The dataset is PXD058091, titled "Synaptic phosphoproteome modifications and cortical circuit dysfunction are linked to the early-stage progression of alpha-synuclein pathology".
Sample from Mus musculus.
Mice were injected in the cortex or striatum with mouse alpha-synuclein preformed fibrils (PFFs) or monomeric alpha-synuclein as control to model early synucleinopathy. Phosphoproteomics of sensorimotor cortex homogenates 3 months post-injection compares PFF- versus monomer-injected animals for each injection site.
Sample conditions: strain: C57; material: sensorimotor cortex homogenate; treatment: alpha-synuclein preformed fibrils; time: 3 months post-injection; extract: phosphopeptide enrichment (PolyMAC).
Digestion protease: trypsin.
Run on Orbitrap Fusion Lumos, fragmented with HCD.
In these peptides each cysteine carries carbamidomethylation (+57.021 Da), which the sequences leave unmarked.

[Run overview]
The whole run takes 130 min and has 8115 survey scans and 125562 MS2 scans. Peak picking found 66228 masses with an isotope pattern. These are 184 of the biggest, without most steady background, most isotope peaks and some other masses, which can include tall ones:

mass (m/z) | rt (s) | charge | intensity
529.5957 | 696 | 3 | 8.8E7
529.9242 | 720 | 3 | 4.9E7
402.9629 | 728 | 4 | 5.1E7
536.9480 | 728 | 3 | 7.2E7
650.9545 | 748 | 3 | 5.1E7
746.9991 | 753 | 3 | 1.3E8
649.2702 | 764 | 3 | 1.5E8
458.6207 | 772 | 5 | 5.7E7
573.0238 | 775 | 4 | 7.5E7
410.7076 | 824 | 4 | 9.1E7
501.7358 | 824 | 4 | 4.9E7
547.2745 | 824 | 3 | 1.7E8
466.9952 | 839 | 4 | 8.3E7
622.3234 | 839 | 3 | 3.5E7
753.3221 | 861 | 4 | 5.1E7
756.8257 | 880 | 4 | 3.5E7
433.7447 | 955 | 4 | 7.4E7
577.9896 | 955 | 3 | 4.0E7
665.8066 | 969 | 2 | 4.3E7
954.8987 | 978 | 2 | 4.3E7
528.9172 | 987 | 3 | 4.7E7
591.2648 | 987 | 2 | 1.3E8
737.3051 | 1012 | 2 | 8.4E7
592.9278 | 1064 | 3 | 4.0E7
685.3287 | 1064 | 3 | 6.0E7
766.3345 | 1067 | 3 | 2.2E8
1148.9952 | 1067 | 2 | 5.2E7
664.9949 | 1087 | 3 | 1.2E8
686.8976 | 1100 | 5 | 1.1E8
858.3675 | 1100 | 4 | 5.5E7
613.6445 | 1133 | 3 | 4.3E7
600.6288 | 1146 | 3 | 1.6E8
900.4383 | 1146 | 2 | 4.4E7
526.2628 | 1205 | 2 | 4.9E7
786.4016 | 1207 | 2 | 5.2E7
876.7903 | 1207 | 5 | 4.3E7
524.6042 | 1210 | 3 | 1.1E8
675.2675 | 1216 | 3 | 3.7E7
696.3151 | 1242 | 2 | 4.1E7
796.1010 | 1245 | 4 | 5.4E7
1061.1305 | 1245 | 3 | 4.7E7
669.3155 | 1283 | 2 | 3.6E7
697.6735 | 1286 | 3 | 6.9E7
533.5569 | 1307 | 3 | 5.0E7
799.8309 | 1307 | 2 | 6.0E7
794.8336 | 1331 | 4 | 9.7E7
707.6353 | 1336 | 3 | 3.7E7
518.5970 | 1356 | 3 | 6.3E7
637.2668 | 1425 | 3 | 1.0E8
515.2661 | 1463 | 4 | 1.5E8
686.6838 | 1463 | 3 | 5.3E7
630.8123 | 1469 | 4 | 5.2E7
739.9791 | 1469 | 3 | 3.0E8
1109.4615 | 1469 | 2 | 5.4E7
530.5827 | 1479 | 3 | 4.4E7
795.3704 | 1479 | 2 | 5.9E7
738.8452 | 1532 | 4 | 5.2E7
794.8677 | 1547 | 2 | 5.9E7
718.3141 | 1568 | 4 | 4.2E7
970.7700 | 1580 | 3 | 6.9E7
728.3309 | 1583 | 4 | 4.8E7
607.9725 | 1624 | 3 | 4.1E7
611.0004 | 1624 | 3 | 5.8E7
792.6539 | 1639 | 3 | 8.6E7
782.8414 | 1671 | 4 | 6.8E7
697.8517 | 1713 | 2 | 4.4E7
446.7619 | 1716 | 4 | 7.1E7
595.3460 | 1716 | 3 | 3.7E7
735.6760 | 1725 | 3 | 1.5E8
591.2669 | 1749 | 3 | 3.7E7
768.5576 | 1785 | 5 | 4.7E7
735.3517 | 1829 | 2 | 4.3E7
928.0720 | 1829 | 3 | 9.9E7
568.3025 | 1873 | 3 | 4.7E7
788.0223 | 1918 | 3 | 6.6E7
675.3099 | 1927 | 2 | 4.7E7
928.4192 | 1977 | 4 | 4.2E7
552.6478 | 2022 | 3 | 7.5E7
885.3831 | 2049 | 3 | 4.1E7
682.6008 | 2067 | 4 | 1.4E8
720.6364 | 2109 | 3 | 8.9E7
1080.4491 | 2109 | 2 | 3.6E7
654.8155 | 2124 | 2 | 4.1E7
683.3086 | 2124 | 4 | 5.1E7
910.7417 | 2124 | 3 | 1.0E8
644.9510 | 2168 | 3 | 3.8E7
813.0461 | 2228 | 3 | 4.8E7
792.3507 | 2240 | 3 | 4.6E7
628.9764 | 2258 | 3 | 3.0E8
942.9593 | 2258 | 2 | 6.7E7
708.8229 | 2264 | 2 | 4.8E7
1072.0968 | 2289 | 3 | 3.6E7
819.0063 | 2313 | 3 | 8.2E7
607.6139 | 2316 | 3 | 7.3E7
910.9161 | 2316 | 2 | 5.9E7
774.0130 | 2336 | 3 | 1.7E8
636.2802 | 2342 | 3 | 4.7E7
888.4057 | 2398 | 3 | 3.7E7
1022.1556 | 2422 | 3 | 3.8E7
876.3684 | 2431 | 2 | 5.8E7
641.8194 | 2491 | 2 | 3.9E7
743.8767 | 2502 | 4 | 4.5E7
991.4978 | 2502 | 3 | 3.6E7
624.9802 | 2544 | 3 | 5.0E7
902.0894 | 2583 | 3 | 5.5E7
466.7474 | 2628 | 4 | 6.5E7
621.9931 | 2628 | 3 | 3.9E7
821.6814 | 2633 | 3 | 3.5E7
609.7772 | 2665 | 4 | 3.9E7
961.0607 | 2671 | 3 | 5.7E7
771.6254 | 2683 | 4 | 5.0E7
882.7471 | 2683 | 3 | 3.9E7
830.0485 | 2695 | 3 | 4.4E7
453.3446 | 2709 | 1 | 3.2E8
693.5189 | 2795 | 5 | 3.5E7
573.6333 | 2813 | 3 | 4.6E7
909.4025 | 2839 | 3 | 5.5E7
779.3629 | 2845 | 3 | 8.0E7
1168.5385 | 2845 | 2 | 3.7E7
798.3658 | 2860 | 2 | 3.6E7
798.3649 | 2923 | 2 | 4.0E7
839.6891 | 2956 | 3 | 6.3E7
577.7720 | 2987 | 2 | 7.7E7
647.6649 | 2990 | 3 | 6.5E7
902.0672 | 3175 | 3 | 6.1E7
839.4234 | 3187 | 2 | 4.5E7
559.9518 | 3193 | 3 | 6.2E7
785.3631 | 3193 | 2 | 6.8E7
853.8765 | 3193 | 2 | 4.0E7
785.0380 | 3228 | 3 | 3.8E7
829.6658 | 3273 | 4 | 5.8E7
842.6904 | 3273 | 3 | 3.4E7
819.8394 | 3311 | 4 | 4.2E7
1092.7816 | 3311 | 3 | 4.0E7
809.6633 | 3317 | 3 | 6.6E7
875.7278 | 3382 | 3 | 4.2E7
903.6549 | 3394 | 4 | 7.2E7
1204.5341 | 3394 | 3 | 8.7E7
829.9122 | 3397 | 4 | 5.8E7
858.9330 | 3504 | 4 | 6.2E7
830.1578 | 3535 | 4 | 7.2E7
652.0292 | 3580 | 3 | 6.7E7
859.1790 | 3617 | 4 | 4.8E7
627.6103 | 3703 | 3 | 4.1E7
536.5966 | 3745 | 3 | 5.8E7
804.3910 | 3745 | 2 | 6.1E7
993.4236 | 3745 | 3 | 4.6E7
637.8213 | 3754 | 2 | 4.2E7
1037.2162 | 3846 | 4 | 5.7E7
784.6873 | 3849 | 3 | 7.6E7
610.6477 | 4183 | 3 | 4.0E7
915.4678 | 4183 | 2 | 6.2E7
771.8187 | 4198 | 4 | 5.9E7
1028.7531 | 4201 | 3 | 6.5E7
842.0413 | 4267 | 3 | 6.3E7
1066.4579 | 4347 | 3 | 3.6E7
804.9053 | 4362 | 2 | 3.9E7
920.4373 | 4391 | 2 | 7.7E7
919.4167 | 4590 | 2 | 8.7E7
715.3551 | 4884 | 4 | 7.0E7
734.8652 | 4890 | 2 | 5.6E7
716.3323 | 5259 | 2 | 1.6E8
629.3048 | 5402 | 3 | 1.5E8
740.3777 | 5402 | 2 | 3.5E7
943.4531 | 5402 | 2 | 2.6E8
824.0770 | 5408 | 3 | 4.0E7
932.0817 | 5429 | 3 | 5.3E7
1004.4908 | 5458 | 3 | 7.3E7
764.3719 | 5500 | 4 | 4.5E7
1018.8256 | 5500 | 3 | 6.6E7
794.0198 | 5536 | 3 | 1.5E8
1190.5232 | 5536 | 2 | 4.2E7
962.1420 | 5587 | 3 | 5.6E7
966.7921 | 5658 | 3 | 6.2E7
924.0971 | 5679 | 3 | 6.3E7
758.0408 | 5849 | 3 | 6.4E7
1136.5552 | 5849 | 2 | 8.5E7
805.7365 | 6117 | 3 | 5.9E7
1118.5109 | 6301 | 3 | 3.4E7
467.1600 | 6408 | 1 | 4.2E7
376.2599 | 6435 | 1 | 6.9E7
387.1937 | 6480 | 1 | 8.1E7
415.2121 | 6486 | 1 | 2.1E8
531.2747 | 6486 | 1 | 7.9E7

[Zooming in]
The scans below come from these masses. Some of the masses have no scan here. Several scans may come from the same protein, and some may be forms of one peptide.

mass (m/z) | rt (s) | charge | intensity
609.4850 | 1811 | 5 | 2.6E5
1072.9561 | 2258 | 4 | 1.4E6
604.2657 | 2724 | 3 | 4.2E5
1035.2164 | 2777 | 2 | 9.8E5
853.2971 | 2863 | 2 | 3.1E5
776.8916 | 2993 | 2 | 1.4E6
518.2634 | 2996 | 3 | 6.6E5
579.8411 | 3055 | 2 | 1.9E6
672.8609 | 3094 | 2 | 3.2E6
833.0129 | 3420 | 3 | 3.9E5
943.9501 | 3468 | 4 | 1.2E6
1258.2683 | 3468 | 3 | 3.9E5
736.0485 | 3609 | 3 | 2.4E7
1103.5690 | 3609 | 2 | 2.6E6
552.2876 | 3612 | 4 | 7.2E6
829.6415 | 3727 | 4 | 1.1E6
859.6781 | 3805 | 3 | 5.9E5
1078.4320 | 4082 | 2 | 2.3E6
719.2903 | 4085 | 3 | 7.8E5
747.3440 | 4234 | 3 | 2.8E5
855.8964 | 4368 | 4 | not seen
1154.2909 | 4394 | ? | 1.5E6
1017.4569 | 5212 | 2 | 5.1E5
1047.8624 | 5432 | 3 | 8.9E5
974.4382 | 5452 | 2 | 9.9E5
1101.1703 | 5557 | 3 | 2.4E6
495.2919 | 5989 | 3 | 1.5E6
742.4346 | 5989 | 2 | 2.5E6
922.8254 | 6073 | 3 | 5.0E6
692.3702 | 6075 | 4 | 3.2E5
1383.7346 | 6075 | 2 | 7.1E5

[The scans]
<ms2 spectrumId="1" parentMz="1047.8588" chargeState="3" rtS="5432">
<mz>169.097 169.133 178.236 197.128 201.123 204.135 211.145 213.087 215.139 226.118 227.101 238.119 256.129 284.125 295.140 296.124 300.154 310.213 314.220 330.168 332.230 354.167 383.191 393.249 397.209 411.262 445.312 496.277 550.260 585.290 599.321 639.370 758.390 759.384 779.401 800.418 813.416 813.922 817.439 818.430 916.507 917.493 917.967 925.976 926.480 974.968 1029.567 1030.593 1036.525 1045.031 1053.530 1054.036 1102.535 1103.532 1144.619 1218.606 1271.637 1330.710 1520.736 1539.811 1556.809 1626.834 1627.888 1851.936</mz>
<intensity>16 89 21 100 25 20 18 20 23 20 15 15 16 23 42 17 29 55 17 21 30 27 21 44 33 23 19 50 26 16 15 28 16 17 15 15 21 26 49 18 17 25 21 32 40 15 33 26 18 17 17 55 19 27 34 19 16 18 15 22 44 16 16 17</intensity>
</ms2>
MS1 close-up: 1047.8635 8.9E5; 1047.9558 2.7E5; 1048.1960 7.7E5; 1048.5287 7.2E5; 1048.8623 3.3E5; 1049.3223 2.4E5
Hits: {"ADLPVITIDPASPQS[Phospho]PESVDLVNEELKGK": "99%"}
Fragment assignments:
y2	204.135
y3	332.230
y4	445.312
y7	817.439
y8	916.507
y10	1144.619
y12	1330.710
y14	1556.809
y17++	974.968
y20++	1102.535
b3	300.154
b4	397.209
b5	496.277
y3-H2O	314.220
y7-NH3	800.418
y14-NH3	1539.811
y15-H3PO4++	813.416
y17-H3PO4++	925.976
y20-H3PO4++	1053.530
int(PAS-H2O)	238.119
int(PAS)	256.129
int(DPA)	284.125
int(LPV)	310.213
int(TID)	330.168
int(PVIT)	411.262
int(PVITID)	639.370
y15-H3PO4++ isotope	813.922
y17-H3PO4++ isotope	926.480

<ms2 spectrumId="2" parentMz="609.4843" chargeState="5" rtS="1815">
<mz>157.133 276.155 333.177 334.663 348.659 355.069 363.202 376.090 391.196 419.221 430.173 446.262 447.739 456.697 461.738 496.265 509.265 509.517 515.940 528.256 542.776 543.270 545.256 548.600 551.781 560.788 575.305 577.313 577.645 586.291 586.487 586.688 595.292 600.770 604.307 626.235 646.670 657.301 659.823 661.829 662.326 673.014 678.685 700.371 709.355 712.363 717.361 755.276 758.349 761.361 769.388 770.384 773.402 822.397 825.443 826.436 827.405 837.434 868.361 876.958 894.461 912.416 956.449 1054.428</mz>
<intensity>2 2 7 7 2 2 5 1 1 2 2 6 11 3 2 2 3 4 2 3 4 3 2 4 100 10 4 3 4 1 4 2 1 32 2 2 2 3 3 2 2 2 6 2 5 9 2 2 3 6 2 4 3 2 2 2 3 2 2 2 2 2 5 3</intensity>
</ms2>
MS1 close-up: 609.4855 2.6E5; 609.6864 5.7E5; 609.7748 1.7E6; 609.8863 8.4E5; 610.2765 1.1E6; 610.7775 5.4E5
Hits: {"KCSPGS[Phospho]PTDPNATLSKDEAAVHQDGKPR": "45%", "KCS[Phospho]PGSPTDPNATLSKDEAAVHQDGKPR": "35%", "KCSPGSPT[Phospho]DPNATLSKDEAAVHQDGKPR": "5%"}
Fragment assignments (top candidate):
y6	700.371
y7	837.434
y7++	419.221
y11++	604.307
y12++	661.829
y14++	769.388
y19+++	678.685
y13-NH3++	717.361
b7-H3PO4++	348.659
b9-H3PO4++	456.697
y12++ isotope	662.326

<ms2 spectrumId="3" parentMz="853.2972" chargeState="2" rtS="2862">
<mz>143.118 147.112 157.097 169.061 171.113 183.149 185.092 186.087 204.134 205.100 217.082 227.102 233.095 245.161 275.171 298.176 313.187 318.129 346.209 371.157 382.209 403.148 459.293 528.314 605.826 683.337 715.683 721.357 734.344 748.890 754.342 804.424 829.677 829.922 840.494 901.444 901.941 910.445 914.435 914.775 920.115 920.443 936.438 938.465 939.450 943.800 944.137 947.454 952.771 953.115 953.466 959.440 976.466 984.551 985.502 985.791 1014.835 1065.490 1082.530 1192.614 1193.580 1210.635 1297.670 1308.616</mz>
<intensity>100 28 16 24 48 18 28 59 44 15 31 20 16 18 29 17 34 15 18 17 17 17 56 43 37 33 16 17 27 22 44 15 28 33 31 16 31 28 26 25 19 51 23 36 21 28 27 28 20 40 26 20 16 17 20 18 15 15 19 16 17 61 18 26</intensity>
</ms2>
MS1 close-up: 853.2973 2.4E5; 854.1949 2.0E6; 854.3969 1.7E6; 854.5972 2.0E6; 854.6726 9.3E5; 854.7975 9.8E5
Hits: {"QS[Phospho]SCES[Phospho]ITDEFSR": "55%", "QSS[Phospho]CES[Phospho]ITDEFSR": "35%"}
Fragment assignments (top candidate):
y6	754.342
y8-H3PO4	936.438
y9-H3PO4	1065.490

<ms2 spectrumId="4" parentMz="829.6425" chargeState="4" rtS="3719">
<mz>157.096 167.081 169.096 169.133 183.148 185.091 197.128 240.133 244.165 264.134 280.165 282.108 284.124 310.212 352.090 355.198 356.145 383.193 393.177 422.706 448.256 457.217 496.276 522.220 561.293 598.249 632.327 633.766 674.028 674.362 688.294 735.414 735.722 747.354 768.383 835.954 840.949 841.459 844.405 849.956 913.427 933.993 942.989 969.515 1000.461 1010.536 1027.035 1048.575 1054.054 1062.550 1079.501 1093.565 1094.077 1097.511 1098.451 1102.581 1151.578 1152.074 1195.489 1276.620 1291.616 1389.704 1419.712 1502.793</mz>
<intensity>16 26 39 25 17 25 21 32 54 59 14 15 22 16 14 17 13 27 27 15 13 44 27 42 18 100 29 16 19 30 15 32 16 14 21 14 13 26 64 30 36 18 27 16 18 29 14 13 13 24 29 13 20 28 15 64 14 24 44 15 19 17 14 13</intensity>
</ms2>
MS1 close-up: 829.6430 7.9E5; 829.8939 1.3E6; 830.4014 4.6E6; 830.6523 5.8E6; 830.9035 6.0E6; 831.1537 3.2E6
Hits: not identified

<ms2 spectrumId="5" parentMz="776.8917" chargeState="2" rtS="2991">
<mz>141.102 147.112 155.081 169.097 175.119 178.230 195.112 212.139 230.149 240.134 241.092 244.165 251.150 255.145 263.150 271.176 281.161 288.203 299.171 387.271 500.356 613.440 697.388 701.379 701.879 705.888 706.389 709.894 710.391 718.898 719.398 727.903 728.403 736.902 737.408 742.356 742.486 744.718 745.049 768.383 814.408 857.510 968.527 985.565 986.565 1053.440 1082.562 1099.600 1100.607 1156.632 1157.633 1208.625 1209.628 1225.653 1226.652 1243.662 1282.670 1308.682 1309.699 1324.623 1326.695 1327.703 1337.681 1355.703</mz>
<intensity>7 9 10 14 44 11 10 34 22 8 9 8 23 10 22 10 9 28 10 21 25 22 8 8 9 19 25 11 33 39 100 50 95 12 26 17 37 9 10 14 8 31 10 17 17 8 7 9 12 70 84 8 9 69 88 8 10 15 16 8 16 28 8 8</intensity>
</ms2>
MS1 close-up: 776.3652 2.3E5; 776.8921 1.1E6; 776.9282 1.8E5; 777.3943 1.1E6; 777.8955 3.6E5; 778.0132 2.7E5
Hits: {"KTS[Phospho]GNQDEILVIR": "95%", "KT[Phospho]SGNQDEILVIR": "5%"}
Fragment assignments (top candidate):
y1	175.119
y2	288.203
y3	387.271
y4	500.356
y5	613.440
y6	742.486
y7	857.510
y8	985.565
y9	1099.600
y10	1156.632
b2	230.149
y2-NH3	271.176
y11-H3PO4	1225.653
y12-H3PO4	1326.695
b2-H2O	212.139
b3-H3PO4	299.171
precursor-H3PO4++	727.903
precursor-NH3++	768.383
y8 isotope	986.565
y9 isotope	1100.607
y10 isotope	1157.633
y11-H3PO4 isotope	1226.652

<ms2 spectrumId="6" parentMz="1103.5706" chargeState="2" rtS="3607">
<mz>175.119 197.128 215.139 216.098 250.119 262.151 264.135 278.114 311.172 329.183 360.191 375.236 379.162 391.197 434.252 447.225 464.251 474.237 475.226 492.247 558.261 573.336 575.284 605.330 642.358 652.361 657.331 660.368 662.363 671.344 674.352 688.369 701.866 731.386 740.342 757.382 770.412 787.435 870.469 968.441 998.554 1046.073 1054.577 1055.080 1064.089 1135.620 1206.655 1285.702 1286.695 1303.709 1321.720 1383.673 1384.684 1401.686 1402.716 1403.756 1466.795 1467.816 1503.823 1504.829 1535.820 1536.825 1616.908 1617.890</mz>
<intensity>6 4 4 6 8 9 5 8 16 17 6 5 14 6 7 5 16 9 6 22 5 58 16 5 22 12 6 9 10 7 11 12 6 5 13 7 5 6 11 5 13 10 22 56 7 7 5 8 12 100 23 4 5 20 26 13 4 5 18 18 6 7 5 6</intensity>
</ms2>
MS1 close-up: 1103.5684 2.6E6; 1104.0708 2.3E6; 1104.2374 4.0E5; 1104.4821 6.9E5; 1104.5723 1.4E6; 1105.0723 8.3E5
Hits: {"ITNYLTVPAHKLDS[Phospho]PTLSR": "99%"}
Fragment assignments:
y1	175.119
y2	262.151
y3	375.236
y5	573.336
y6	740.342
y8	968.441
y12	1401.686
b2	215.139
b3	329.183
b4	492.247
b5	605.330
b13	1466.795
y6-H3PO4	642.358
y7-H3PO4	757.382
y8-H3PO4	870.469
y10-H3PO4	1135.620
y11-H3PO4	1206.655
y12-H3PO4	1303.709
y12-H2O	1383.673
y12-H3PO4++	652.361
y14-H3PO4	1503.823
y15-H3PO4	1616.908
b2-H2O	197.128
b3-H2O	311.172
b4-H2O	474.237
b6-H2O	688.369
b7-H2O	787.435
b14-H3PO4	1535.820
a4	464.251
precursor-H3PO4++	1054.577
int(TN)	216.098
int(NY-CO)	250.119
int(NY)	278.114
int(TNY)	379.162
int(NYL)	391.197
int(PAHK)	434.252
int(PAHKLD)	662.363
y12-H2O isotope	1384.684
y14-H3PO4 isotope	1504.829
b14-H3PO4 isotope	1536.825

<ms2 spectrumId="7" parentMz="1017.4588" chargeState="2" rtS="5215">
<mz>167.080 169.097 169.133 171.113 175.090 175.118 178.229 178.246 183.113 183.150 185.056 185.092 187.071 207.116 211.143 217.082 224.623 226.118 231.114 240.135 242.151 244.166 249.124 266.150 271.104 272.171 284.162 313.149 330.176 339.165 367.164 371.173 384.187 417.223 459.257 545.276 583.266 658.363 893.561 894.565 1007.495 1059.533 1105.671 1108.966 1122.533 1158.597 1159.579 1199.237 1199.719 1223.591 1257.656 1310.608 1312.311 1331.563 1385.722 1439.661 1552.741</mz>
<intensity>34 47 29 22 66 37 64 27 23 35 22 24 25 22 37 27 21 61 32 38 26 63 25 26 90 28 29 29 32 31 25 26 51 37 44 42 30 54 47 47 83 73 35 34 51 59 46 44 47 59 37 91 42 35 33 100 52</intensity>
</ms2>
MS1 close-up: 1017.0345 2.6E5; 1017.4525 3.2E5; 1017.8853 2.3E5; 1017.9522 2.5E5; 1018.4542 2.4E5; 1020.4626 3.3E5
Hits: {"SNS[Phospho]LLESTDYWLQNQR": "65%", "S[Phospho]NSLLESTDYWLQNQR": "25%"}
Fragment assignments (top candidate):
y1	175.118
y3	417.223
y4	545.276
y5	658.363
y7	1007.495
y8	1122.533
y9	1223.591
y10	1310.608
y11	1439.661
y12	1552.741
b2-NH3	185.056
b3-H3PO4	271.104
b4-H3PO4	384.187

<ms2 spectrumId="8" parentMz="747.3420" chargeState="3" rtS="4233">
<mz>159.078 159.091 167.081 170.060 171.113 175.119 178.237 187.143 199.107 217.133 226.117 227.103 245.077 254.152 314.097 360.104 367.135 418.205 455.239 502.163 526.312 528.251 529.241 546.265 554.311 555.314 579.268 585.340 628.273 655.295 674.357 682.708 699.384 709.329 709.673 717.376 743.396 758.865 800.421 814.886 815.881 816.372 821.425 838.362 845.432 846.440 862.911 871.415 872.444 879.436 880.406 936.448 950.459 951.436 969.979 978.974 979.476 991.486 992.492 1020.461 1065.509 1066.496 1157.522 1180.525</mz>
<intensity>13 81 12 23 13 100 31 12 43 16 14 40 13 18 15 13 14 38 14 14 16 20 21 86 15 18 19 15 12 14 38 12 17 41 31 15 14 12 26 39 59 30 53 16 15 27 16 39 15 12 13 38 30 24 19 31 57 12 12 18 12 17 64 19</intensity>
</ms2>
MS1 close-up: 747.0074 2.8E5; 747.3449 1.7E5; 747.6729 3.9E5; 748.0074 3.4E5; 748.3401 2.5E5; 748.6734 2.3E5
Hits: {"WGSALLSRNHS[Phospho]LEEEFER": "80%", "WGS[Phospho]ALLSRNHSLEEEFER": "5%"}
Fragment assignments (top candidate):
y1	175.119
y3++	226.117
y5	709.329
y6	838.362
y7	951.436
y8-H3PO4	1020.461
y9-H3PO4	1157.522
y9-H3PO4++	579.268
b13-H3PO4++	717.376
immonium W	159.091

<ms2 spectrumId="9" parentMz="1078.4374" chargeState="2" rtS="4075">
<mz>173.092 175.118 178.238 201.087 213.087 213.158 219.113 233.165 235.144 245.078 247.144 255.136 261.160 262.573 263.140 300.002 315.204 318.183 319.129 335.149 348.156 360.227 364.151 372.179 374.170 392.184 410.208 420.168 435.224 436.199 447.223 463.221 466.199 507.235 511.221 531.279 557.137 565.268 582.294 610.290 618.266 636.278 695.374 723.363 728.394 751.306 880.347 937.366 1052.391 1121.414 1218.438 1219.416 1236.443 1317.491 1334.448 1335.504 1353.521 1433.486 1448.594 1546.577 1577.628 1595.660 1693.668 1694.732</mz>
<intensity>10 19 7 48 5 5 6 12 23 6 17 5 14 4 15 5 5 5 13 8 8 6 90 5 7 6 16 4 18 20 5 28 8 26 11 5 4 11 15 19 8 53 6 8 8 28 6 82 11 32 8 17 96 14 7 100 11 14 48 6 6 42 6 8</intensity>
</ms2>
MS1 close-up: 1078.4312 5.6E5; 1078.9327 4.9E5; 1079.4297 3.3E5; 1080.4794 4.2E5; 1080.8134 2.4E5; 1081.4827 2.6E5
Hits: {"AEYVFIVDS[Phospho]DGEDEATCR": "90%"}
Fragment assignments:
y1	175.118
y2	335.149
y3	436.199
y4	507.235
y5	636.278
y6	751.306
y7	880.347
y8	937.366
y9	1052.391
y10	1219.416
y12	1433.486
y13	1546.577
y14	1693.668
b2	201.087
b3	364.151
b4	463.221
b5	610.290
b6	723.363
y5-H2O	618.266
y10-H3PO4	1121.414
y11-H3PO4	1236.443
y12-H3PO4	1335.504
y13-H3PO4	1448.594
y14-H3PO4	1595.660
y15-H3PO4	1694.732
a2	173.092
a4	435.224
a5	582.294
a6	695.374
int(IV)	213.158
int(FI-CO)	233.165
int(YV-CO)	235.144
int(ED)	245.078
int(VF)	247.144
int(FI)	261.160
int(YV)	263.140
int(VFI)	360.227
int(EYV-H2O)	374.170
int(EYV)	392.184
int(YVF)	410.208

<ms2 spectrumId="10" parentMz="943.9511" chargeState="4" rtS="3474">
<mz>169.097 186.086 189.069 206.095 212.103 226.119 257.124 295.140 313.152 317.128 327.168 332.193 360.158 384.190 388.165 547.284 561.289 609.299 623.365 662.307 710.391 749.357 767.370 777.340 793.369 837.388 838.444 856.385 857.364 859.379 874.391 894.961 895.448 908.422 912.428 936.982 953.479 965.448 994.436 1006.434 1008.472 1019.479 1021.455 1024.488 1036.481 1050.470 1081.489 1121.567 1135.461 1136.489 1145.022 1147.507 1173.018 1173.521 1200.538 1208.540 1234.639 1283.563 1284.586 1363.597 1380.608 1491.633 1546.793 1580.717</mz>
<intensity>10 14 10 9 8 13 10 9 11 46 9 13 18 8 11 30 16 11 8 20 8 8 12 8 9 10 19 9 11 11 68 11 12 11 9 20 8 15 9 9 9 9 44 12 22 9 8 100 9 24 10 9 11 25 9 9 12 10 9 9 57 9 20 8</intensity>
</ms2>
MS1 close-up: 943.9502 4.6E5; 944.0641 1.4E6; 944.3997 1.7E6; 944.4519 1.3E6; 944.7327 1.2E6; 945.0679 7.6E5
Hits: {"GS[Phospho]PGSIQGTPCPGTQLGPQPAASPSQLPADQSPHTLR": "45%", "GSPGS[Phospho]IQGTPCPGTQLGPQPAASPSQLPADQSPHTLR": "25%", "GSPGSIQGT[Phospho]PCPGTQLGPQPAASPSQLPADQSPHTLR": "15%"}
Fragment assignments (top candidate):
y5	623.365
y6	710.391
y7	838.444
y8	953.479
y10	1121.567
y10++	561.289
y11	1234.639
y14	1546.793
y18++	936.982
b7-H3PO4	609.299
b9-H3PO4	767.370
int(PSQ-H2O)	295.140
int(PSQ)	313.152
int(PAAS)	327.168
int(QGTP)	384.190

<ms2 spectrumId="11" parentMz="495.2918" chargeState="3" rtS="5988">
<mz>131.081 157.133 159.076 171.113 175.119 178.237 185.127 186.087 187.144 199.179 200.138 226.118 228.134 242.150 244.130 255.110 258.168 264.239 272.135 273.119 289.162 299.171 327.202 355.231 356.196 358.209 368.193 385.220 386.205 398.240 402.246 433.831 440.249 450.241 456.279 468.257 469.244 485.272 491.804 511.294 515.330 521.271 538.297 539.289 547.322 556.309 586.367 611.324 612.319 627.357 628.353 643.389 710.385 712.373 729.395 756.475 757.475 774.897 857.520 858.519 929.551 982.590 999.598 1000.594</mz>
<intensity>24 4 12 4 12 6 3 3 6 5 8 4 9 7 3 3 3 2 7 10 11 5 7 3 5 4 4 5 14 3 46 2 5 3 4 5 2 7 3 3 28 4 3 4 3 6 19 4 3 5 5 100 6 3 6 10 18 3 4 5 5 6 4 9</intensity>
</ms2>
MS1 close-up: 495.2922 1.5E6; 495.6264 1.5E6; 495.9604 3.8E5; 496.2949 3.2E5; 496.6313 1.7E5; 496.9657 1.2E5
Hits: {"SANLVAATLGAILNR": "99%"}
Fragment assignments:
y1	175.119
y2	289.162
y3	402.246
y4	515.330
y4++	258.168
y5	586.367
y6	643.389
y7	756.475
y8	857.520
y10	999.598
b2	159.076
b3	273.119
b4	386.205
b5	485.272
b6	556.309
y2-NH3	272.135
y3-NH3	385.220
b3-H2O	255.110
b4-H2O	368.193
b6-H2O	538.297
b8-H2O	710.385
a2	131.081
a4	358.209
int(AI-CO)	157.133
int(VA)	171.113
int(AI)	185.127
int(AN)	186.087
int(NL-CO)	200.138
int(AAT-H2O)	226.118
int(NL)	228.134
int(VAA)	242.150
int(AAT)	244.130
int(ANL)	299.171
int(NLV)	327.202
int(LVAA)	355.231
int(ANLV)	398.240

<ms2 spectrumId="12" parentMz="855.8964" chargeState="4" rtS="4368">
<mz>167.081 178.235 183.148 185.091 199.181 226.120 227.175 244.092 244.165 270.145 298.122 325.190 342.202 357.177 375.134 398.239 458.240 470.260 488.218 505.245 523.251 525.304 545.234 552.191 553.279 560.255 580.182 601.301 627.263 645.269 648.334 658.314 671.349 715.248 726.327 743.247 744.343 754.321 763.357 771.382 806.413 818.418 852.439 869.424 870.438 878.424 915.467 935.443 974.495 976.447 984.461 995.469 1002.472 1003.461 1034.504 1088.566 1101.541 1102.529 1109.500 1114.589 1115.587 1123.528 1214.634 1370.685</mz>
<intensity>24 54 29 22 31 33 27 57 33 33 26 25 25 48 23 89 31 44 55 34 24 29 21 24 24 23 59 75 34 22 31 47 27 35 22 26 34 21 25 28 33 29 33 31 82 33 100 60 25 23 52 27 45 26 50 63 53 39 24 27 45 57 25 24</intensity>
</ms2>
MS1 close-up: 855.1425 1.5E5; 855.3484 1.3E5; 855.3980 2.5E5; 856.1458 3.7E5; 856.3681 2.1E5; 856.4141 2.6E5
Hits: {"RGSDELLSGSVLSSPNSNMS[Phospho]GMVVTAN[Deamidated]GNDSKK as its M+1 isotope": "60%"}
Fragment assignments:
y6	648.334
y7	763.357
y9	935.443
y10	1034.504
b5	545.234
b6	658.314
b9	915.467
b10	1002.472
b11	1101.541
b12	1214.634
y11-H2O	1115.587
b10-H2O	984.461
b14-H2O	1370.685
a10	974.495
int(AN[Deamidated]G)	244.092

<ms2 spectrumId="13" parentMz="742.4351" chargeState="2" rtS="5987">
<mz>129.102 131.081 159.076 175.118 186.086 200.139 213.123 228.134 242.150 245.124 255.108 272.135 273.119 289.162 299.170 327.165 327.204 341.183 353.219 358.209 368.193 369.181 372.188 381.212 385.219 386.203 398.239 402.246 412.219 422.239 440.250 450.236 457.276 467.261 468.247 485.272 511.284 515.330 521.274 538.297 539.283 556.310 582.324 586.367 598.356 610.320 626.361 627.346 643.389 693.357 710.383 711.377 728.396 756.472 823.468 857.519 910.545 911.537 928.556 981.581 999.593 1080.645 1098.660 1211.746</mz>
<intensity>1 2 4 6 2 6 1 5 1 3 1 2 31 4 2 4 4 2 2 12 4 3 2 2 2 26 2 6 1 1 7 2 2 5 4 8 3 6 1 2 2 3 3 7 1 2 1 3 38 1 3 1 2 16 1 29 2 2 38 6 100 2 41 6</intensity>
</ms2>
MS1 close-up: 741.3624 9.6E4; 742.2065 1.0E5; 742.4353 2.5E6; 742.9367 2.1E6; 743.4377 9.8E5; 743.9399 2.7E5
Same neutral mass as scan 11, at another charge and at about the same time. Shared peaks include scan 11's y2, y3, y4, y5, y6, y7, y8 and y10.
Hits: {"SANLVAATLGAILNR": "99%"}
Fragment assignments:
y1	175.118
y2	289.162
y3	402.246
y4	515.330
y5	586.367
y6	643.389
y7	756.472
y8	857.519
y9	928.556
y10	999.593
y11	1098.660
y12	1211.746
b2	159.076
b3	273.119
b4	386.203
b5	485.272
b6	556.310
b7	627.346
b8	728.396
y2-NH3	272.135
y3-NH3	385.219
y6-NH3	626.361
y9-H2O	910.545
y9-NH3	911.537
y10-H2O	981.581
y11-H2O	1080.645
b3-H2O	255.108
b4-H2O	368.193
b4-NH3	369.181
b5-H2O	467.261
b5-NH3	468.247
b6-H2O	538.297
b6-NH3	539.283
b7-NH3	610.320
b8-H2O	710.383
b9-H2O	823.468
a2	131.081
a3	245.124
a4	358.209
a5	457.276
int(AN)	186.086
int(NL-CO)	200.139
int(NL)	228.134
int(VAA)	242.150
int(ANL)	299.170
int(NLV)	327.204
int(ANLV)	398.239

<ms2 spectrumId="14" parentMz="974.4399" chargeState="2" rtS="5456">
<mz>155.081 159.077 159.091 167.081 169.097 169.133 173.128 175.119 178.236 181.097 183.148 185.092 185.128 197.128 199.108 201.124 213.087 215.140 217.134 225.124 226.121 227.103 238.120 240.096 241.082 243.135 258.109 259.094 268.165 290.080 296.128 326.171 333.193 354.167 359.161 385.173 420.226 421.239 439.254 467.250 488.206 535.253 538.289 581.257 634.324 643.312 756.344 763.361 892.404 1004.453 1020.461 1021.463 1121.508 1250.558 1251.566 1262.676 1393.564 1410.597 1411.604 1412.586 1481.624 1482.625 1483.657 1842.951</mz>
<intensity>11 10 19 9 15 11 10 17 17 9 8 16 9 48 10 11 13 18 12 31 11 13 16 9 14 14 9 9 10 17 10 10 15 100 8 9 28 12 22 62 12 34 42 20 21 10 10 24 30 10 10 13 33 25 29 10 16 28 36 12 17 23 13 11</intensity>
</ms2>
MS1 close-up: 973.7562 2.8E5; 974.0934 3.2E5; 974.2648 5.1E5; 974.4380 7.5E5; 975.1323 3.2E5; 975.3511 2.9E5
Hits: {"[Gln->pyro-Glu]-QLELACETQEEVDSWK": "99%"}
Fragment assignments:
y2	333.193
y3	420.226
y4	535.253
y5	634.324
y6	763.361
y7	892.404
y8	1020.461
y9	1121.508
y10	1250.558
y11	1410.597
y12	1481.624
b2	225.124
b3	354.167
b4	467.250
b5	538.289
y11-NH3	1393.564
a2	197.128
a3	326.171
a4	439.254
int(LA)	185.128
int(LE-CO)	215.140
int(QE-H2O)	240.096
int(EE-H2O)	241.082
int(LE)	243.135
int(QE)	258.109
int(EE)	259.094
int(CE)	290.080
immonium W	159.091
y10 isotope	1251.566
y11 isotope	1411.604
y12 isotope	1482.625

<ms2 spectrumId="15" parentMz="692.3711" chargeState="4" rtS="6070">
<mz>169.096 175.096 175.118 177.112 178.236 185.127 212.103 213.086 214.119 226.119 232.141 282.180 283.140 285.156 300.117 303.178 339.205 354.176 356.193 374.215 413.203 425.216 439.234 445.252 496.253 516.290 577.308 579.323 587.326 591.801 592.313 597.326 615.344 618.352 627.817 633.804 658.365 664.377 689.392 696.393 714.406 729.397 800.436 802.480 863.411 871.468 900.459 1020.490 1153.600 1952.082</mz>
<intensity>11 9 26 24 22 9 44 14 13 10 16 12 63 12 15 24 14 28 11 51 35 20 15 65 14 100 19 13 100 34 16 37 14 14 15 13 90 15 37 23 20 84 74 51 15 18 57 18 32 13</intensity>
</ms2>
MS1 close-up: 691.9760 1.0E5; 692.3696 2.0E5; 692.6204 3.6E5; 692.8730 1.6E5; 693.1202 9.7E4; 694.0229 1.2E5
Hits: {"ETSLLAVPGALS[Phospho]PLAIPNAAAAAAAAAAGR": "90%"}
Fragment assignments:
y1	175.118
y2	232.141
y3	303.178
y4	374.215
y5	445.252
y6	516.290
y7	587.326
y8	658.365
y9	729.397
y10	800.436
y11	871.468
y14	1153.600
y14++	577.308
b7	714.406
b2-H2O	213.086
b3-H2O	300.117
b4-H2O	413.203
b6-H2O	597.326
b7-H2O	696.393
int(LA)	185.127
int(PN)	212.103
int(AAA)	214.119
int(PGA)	226.119
int(PLA)	282.180
int(PNA)	283.140
int(AAAA)	285.156
int(PGAL)	339.205
int(PNAA)	354.176
int(PNAAA)	425.216
int(PNAAAA)	496.253

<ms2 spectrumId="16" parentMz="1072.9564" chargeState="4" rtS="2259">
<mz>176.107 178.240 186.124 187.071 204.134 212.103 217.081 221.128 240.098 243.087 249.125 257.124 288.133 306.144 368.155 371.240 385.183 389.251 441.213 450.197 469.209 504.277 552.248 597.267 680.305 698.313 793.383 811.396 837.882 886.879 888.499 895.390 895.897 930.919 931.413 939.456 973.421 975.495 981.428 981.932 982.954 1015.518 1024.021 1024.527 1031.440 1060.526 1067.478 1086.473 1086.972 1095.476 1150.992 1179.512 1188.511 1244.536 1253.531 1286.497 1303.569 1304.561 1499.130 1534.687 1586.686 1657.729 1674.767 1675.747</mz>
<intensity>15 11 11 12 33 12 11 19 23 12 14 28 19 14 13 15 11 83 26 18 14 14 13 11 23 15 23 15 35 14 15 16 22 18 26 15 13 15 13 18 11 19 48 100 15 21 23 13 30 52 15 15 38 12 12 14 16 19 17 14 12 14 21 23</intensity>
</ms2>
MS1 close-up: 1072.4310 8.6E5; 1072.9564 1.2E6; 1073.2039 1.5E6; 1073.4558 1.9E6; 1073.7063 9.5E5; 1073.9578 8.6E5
Hits: {"FTGYQTIQQQSSSETEGEGGNTADAS[Phospho]SEEEGDRVEDGKGK": "75%", "FTGYQTIQQQSSSETEGEGGNTADASS[Phospho]EEEGDRVEDGKGK": "20%"}
Fragment assignments (top candidate):
y2	204.134
y4	389.251
y5	504.277
y8	888.499
y10	1060.526
y14	1534.687
y16++	886.879
b2	249.125
b3	306.144
b4	469.209
b5	597.267
b6	698.313
b7	811.396
b8	939.456
y2-H2O	186.124
y4-H2O	371.240
y16-H3PO4	1674.767
y16-H3PO4++	837.882
y17-H3PO4++	895.390
y18-H3PO4++	930.919
y19-H3PO4++	981.428
y22-H3PO4++	1095.476
y24-H3PO4++	1188.511
y26-H3PO4++	1303.569
b3-H2O	288.133
b6-H2O	680.305
b7-H2O	793.383
a2	221.128
a4	441.213
int(EG)	187.071
int(SE)	217.081
int(QQ)	257.124
int(QQQ)	385.183
int(TGYQ)	450.197
y17-H3PO4++ isotope	895.897
y18-H3PO4++ isotope	931.413
y19-H3PO4++ isotope	981.932

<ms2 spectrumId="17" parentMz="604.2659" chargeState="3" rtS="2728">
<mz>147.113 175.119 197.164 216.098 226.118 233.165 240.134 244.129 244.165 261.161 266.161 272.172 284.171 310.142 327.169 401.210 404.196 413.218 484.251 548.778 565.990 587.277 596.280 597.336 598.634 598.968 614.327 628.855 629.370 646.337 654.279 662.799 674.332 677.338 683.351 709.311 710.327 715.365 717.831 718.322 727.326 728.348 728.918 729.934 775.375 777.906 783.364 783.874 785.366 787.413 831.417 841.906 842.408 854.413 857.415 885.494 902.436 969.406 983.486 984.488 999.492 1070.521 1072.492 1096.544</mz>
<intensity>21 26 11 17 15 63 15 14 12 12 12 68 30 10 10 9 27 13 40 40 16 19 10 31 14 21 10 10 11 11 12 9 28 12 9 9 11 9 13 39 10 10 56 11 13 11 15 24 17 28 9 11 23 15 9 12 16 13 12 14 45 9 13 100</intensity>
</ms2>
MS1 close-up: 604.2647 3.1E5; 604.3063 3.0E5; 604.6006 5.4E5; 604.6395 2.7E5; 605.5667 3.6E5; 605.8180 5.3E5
Hits: {"FLQDHGSDS[Phospho]FLAEHK": "65%", "FLQDHGS[Phospho]DSFLAEHK": "30%"}
Fragment assignments (top candidate):
y1	147.113
y2	284.171
y3	413.218
y4	484.251
y5	597.336
y11++	654.279
b2	261.161
b7	785.366
y2-H2O	266.161
y10-H3PO4	1072.492
y12-H3PO4++	662.799
y14-H3PO4++	783.364
b9-H3PO4	969.406
a2	233.165
Likely co-fragmented peptide: KLDDDKPPDICLEPR [z=3] - y1 175.119, y2 272.172, y5 674.332, b6 715.365, y6 787.413, y8 999.492, y9 1096.544

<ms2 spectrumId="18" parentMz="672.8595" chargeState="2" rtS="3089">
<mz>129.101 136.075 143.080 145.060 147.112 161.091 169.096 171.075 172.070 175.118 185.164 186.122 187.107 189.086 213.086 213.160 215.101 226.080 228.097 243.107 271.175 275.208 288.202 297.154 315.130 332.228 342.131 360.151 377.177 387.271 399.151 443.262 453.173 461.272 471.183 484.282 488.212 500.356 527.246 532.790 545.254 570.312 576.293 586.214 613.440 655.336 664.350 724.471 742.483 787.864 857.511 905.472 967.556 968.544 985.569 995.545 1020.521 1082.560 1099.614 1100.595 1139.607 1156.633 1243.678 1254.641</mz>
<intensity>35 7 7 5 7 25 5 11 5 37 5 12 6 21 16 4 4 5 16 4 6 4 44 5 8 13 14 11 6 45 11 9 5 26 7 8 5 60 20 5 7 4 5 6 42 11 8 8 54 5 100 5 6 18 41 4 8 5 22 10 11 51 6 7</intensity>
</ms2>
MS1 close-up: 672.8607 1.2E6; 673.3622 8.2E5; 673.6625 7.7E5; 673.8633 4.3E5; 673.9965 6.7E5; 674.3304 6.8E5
Relative to scan 5, the neutral mass is about 208.06 Da lighter. The peaks in common include that scan's y3, y4, y5, y6, y7, y8, y9 and y10.
Hits: {"TSGNQDEILVIR": "99%"}
Fragment assignments:
y1	175.118
y2	288.202
y3	387.271
y4	500.356
y5	613.440
y6	742.483
y7	857.511
y8	985.569
y9	1099.614
y10	1156.633
y11	1243.678
b2	189.086
b4	360.151
b5	488.212
y2-NH3	271.175
y6-H2O	724.471
y8-H2O	967.556
y8-NH3	968.544
y8-H2O++	484.282
y10-NH3	1139.607
y10-NH3++	570.312
b2-H2O	171.075
b3-H2O	228.097
b5-NH3	471.183
b6-NH3	586.214
a2	161.091
precursor-NH3++	664.350
int(SG)	145.060
int(GN)	172.070
int(LV-CO)	185.164
int(LV)	213.160
int(NQ)	243.107

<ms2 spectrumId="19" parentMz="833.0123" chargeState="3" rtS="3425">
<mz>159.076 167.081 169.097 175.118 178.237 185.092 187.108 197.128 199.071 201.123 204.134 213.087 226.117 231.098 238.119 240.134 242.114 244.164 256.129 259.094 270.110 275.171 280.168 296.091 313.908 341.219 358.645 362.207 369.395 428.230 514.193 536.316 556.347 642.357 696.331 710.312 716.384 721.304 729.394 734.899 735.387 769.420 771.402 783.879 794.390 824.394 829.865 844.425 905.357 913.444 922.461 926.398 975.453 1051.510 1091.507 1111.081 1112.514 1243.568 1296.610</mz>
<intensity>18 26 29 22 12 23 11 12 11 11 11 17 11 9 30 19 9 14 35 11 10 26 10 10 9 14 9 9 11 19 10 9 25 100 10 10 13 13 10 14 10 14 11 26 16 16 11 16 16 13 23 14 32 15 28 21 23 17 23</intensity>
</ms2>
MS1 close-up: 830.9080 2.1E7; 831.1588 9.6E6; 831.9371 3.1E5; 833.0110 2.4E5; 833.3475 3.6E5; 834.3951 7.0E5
Hits: {"ASETEENGSDSFMHSMDPQLER": "90%"}
Fragment assignments:
y1	175.118
y5	642.357
y8	975.453
y9	1112.514
y10	1243.568
b2	159.076
b9	905.357
b3-H2O	270.110

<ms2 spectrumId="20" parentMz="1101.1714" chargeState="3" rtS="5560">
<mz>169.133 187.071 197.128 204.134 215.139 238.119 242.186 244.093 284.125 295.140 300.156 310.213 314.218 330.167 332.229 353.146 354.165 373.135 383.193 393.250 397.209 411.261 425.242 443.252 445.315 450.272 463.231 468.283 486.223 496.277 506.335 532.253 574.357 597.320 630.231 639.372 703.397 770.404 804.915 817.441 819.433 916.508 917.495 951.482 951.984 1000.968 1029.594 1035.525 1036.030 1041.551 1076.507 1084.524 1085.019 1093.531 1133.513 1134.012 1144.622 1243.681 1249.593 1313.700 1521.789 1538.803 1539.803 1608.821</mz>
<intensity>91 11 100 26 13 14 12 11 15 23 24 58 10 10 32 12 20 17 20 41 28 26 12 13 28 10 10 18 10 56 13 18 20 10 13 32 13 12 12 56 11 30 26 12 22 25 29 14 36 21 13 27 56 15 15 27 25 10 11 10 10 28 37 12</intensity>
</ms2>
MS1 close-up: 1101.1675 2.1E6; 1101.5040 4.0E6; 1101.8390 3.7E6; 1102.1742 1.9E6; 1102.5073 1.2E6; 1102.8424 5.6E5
Hits: {"ADLPVITIDPAS[Phospho]PQS[Phospho]PES[Phospho]VDLVNEELKGK": "45%", "ADLPVIT[Phospho]IDPAS[Phospho]PQS[Phospho]PESVDLVNEELKGK": "30%", "ADLPVIT[Phospho]IDPASPQS[Phospho]PES[Phospho]VDLVNEELKGK": "10%", "ADLPVIT[Phospho]IDPAS[Phospho]PQSPES[Phospho]VDLVNEELKGK": "10%"}
Fragment assignments (top candidate):
y2	204.134
y3	332.229
y4	445.315
y5	574.357
y6	703.397
y7	817.441
y8	916.508
y9	1029.594
y10	1144.622
y11	1243.681
b2	187.071
b3	300.156
b4	397.209
b5	496.277
y3-H2O	314.218
y14-H3PO4	1538.803
y20-H3PO4++	1133.513
a5	468.283
int(DPA)	284.125
int(LPV)	310.213
int(TID)	330.167
int(NEE)	373.135
int(PVIT)	411.261
int(DLPV)	425.242
int(ITID)	443.252
int(NEEL)	486.223
int(PVITID)	639.372
y20-H3PO4++ isotope	1134.012
y14-H3PO4 isotope	1539.803

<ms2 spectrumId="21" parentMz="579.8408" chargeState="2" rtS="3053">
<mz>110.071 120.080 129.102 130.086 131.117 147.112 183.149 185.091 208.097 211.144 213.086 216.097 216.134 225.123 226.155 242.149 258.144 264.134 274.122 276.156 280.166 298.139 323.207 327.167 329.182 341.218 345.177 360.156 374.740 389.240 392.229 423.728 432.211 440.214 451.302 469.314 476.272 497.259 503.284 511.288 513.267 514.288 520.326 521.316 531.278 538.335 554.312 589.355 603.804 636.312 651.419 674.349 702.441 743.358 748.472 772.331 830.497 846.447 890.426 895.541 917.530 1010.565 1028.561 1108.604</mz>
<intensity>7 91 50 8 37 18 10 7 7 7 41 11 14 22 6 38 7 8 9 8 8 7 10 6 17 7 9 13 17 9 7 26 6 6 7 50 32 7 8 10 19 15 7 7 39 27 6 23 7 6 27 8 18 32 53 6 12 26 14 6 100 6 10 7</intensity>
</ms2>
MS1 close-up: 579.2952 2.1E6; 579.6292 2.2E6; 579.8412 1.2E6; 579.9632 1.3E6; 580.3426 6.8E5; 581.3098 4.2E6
Hits: {"LQSQLLSIEK": "70%", "LQSQLLSLEK": "30%"}
Fragment assignments (top candidate):
y1	147.112
y2	276.156
y3	389.240
y4	476.272
y5	589.355
y6	702.441
y7	830.497
y8	917.530
b2	242.149
b3	329.182
y1-H2O	129.102
y1-NH3	130.086
y2-H2O	258.144
y9-NH3	1028.561
y9-H2O++	514.288
b2-NH3	225.123
b4-NH3	440.214

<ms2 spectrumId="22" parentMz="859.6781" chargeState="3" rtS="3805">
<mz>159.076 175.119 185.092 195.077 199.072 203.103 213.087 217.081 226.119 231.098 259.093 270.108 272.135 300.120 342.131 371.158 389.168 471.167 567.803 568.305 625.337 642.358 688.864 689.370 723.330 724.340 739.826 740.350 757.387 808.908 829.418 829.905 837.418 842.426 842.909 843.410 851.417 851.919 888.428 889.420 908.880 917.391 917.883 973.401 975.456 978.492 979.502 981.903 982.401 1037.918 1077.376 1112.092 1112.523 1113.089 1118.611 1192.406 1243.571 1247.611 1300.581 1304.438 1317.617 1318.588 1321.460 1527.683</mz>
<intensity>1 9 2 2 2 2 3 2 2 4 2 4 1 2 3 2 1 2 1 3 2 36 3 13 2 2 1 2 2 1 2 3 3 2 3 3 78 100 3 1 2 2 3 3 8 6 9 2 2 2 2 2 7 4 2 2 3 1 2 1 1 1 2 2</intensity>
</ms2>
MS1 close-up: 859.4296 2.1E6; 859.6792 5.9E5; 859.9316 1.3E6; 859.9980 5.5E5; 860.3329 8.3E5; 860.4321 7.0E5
Hits: {"ASETEENGS[Phospho]DSFMHSMDPQLER": "45%", "ASETEENGSDS[Phospho]FMHSMDPQLER": "40%"}
Fragment assignments (top candidate):
y1	175.119
y5	642.358
y6	757.387
y7	888.428
y8	975.456
y9	1112.523
y10	1243.571
b2	159.076
b4	389.168
y5-NH3	625.337
y6-NH3	740.350
b3-H2O	270.108
b4-H2O	371.158
int(HSMD)	471.167

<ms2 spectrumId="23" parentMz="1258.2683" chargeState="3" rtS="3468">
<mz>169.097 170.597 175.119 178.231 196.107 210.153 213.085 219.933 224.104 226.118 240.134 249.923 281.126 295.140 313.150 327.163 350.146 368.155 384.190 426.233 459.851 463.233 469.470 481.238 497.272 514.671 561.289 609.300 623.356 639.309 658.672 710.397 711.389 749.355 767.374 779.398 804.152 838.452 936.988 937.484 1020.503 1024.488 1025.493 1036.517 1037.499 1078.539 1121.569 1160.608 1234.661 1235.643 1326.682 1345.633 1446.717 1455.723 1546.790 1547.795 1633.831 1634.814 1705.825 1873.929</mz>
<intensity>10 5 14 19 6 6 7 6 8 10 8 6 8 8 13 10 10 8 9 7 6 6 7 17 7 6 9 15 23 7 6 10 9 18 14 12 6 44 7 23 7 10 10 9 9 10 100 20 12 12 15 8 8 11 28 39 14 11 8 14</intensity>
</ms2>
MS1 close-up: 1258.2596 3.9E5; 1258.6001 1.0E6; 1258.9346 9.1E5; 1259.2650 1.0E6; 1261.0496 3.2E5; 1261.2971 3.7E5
Hits: {"GS[Phospho]PGSIQGTPCPGTQLGPQPAASPSQLPADQSPHTLR": "55%", "GSPGSIQGT[Phospho]PCPGTQLGPQPAASPSQLPADQSPHTLR": "15%", "GSPGS[Phospho]IQGTPCPGTQLGPQPAASPSQLPADQSPHTLR": "15%"}
Fragment assignments (top candidate):
y1	175.119
y5	623.356
y6	710.397
y7	838.452
y10	1121.569
y10++	561.289
y11	1234.661
y14	1546.790
y15	1633.831
y18++	936.988
b3-H3PO4	224.104
b4-H3PO4	281.126
b5-H3PO4	368.155
b6-H3PO4	481.238
b7-H3PO4	609.300
b9-H3PO4	767.374
int(PA)	169.097
int(PQ)	226.118
int(PAA)	240.134
int(PSQ-H2O)	295.140
int(PSQ)	313.150
int(PAAS)	327.163
int(QGTP)	384.190
int(PSQL)	426.233
int(PGTQL)	497.272
y14 isotope	1547.795

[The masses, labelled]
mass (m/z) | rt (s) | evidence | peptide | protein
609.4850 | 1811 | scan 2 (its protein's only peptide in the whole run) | KCSPGS[Phospho]PTDPNATLSKDEAAVHQDGKPR (site uncertain) | Foxj2 (rests on one peptide)
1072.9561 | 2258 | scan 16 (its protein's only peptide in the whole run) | FTGYQTIQQQSSSETEGEGGNTADAS[Phospho]SEEEGDRVEDGKGK (site uncertain) | Hdgfl3 (rests on one peptide)
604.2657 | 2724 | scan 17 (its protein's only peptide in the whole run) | FLQDHGSDS[Phospho]FLAEHK (site uncertain) | Fkbp3 (rests on one peptide)
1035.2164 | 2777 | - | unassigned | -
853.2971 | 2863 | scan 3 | QS[Phospho]SCES[Phospho]ITDEFSR (site uncertain) | Sphkap
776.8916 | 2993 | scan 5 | KTS[Phospho]GNQDEILVIR (site uncertain) | Dnm1
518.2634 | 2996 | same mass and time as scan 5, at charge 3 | KTS[Phospho]GNQDEILVIR (site uncertain) | Dnm1
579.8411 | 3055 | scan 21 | LQSQLLSIEK (I or L uncertain) | Dnm1 (or a close relative)
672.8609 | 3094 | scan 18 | TSGNQDEILVIR | Dnm1
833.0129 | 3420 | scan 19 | ASETEENGSDSFMHSMDPQLER | Dnm1
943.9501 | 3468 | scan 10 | GS[Phospho]PGSIQGTPCPGTQLGPQPAASPSQLPADQSPHTLR (site uncertain) | Arhgap44
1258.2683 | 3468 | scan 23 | GS[Phospho]PGSIQGTPCPGTQLGPQPAASPSQLPADQSPHTLR (site uncertain) | Arhgap44
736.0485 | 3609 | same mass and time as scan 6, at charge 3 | ITNYLTVPAHKLDS[Phospho]PTLSR | Slc9a1
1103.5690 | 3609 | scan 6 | ITNYLTVPAHKLDS[Phospho]PTLSR | Slc9a1
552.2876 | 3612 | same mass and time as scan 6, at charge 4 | ITNYLTVPAHKLDS[Phospho]PTLSR | Slc9a1
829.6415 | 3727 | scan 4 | unassigned | -
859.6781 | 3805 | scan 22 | ASETEENGS[Phospho]DSFMHSMDPQLER (site uncertain) | Dnm1
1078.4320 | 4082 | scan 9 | AEYVFIVDS[Phospho]DGEDEATCR | Mlip
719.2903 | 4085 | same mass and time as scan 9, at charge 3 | AEYVFIVDS[Phospho]DGEDEATCR | Mlip
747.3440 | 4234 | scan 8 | WGSALLSRNHS[Phospho]LEEEFER (site uncertain) | Pex5l
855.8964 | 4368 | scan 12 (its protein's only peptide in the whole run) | RGSDELLSGSVLSSPNSNMS[Phospho]GMVVTAN[Deamidated]GNDSKK as its M+1 isotope (uncertain) | Ptbp2, if the peptide is right (rests on one peptide)
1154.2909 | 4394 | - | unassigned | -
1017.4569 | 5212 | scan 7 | SNS[Phospho]LLESTDYWLQNQR (site uncertain) | Sphkap
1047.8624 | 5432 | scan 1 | ADLPVITIDPASPQS[Phospho]PESVDLVNEELKGK | Slc9a1
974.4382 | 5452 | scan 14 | [Gln->pyro-Glu]-QLELACETQEEVDSWK | Dnm1
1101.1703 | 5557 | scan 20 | ADLPVITIDPAS[Phospho]PQS[Phospho]PES[Phospho]VDLVNEELKGK (site uncertain) | Slc9a1
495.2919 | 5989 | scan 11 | SANLVAATLGAILNR | Hk1
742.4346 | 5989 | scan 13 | SANLVAATLGAILNR | Hk1
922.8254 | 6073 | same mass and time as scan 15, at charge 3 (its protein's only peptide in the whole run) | ETSLLAVPGALS[Phospho]PLAIPNAAAAAAAAAAGR | Ptbp2 (rests on one peptide)
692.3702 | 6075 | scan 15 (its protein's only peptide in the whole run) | ETSLLAVPGALS[Phospho]PLAIPNAAAAAAAAAAGR | Ptbp2 (rests on one peptide)
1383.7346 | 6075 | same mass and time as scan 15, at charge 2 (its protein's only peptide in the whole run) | ETSLLAVPGALS[Phospho]PLAIPNAAAAAAAAAAGR | Ptbp2 (rests on one peptide)

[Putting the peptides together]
- Scans 1, 6 and 20: 2 peptides of Sodium/hydrogen exchanger 1 (Slc9a1, Q61165). These scans cover residues 684-702 and 716-744 of its 820 residues.
- Scans 3 and 7: 2 peptides of A-kinase anchor protein SPHKAP (Sphkap, Q6NSW3). These scans cover residues 48-63 and 1104-1116 of its 1687 residues.
- Scans 5, 14, 18, 19, 21 and 22: 5 peptides of Dynamin-1 (Dnm1, P39053). These scans cover residues 300-309, 510-522, 602-617 and 636-657 of its 867 residues. 1 of the peptides could also come from a close relative.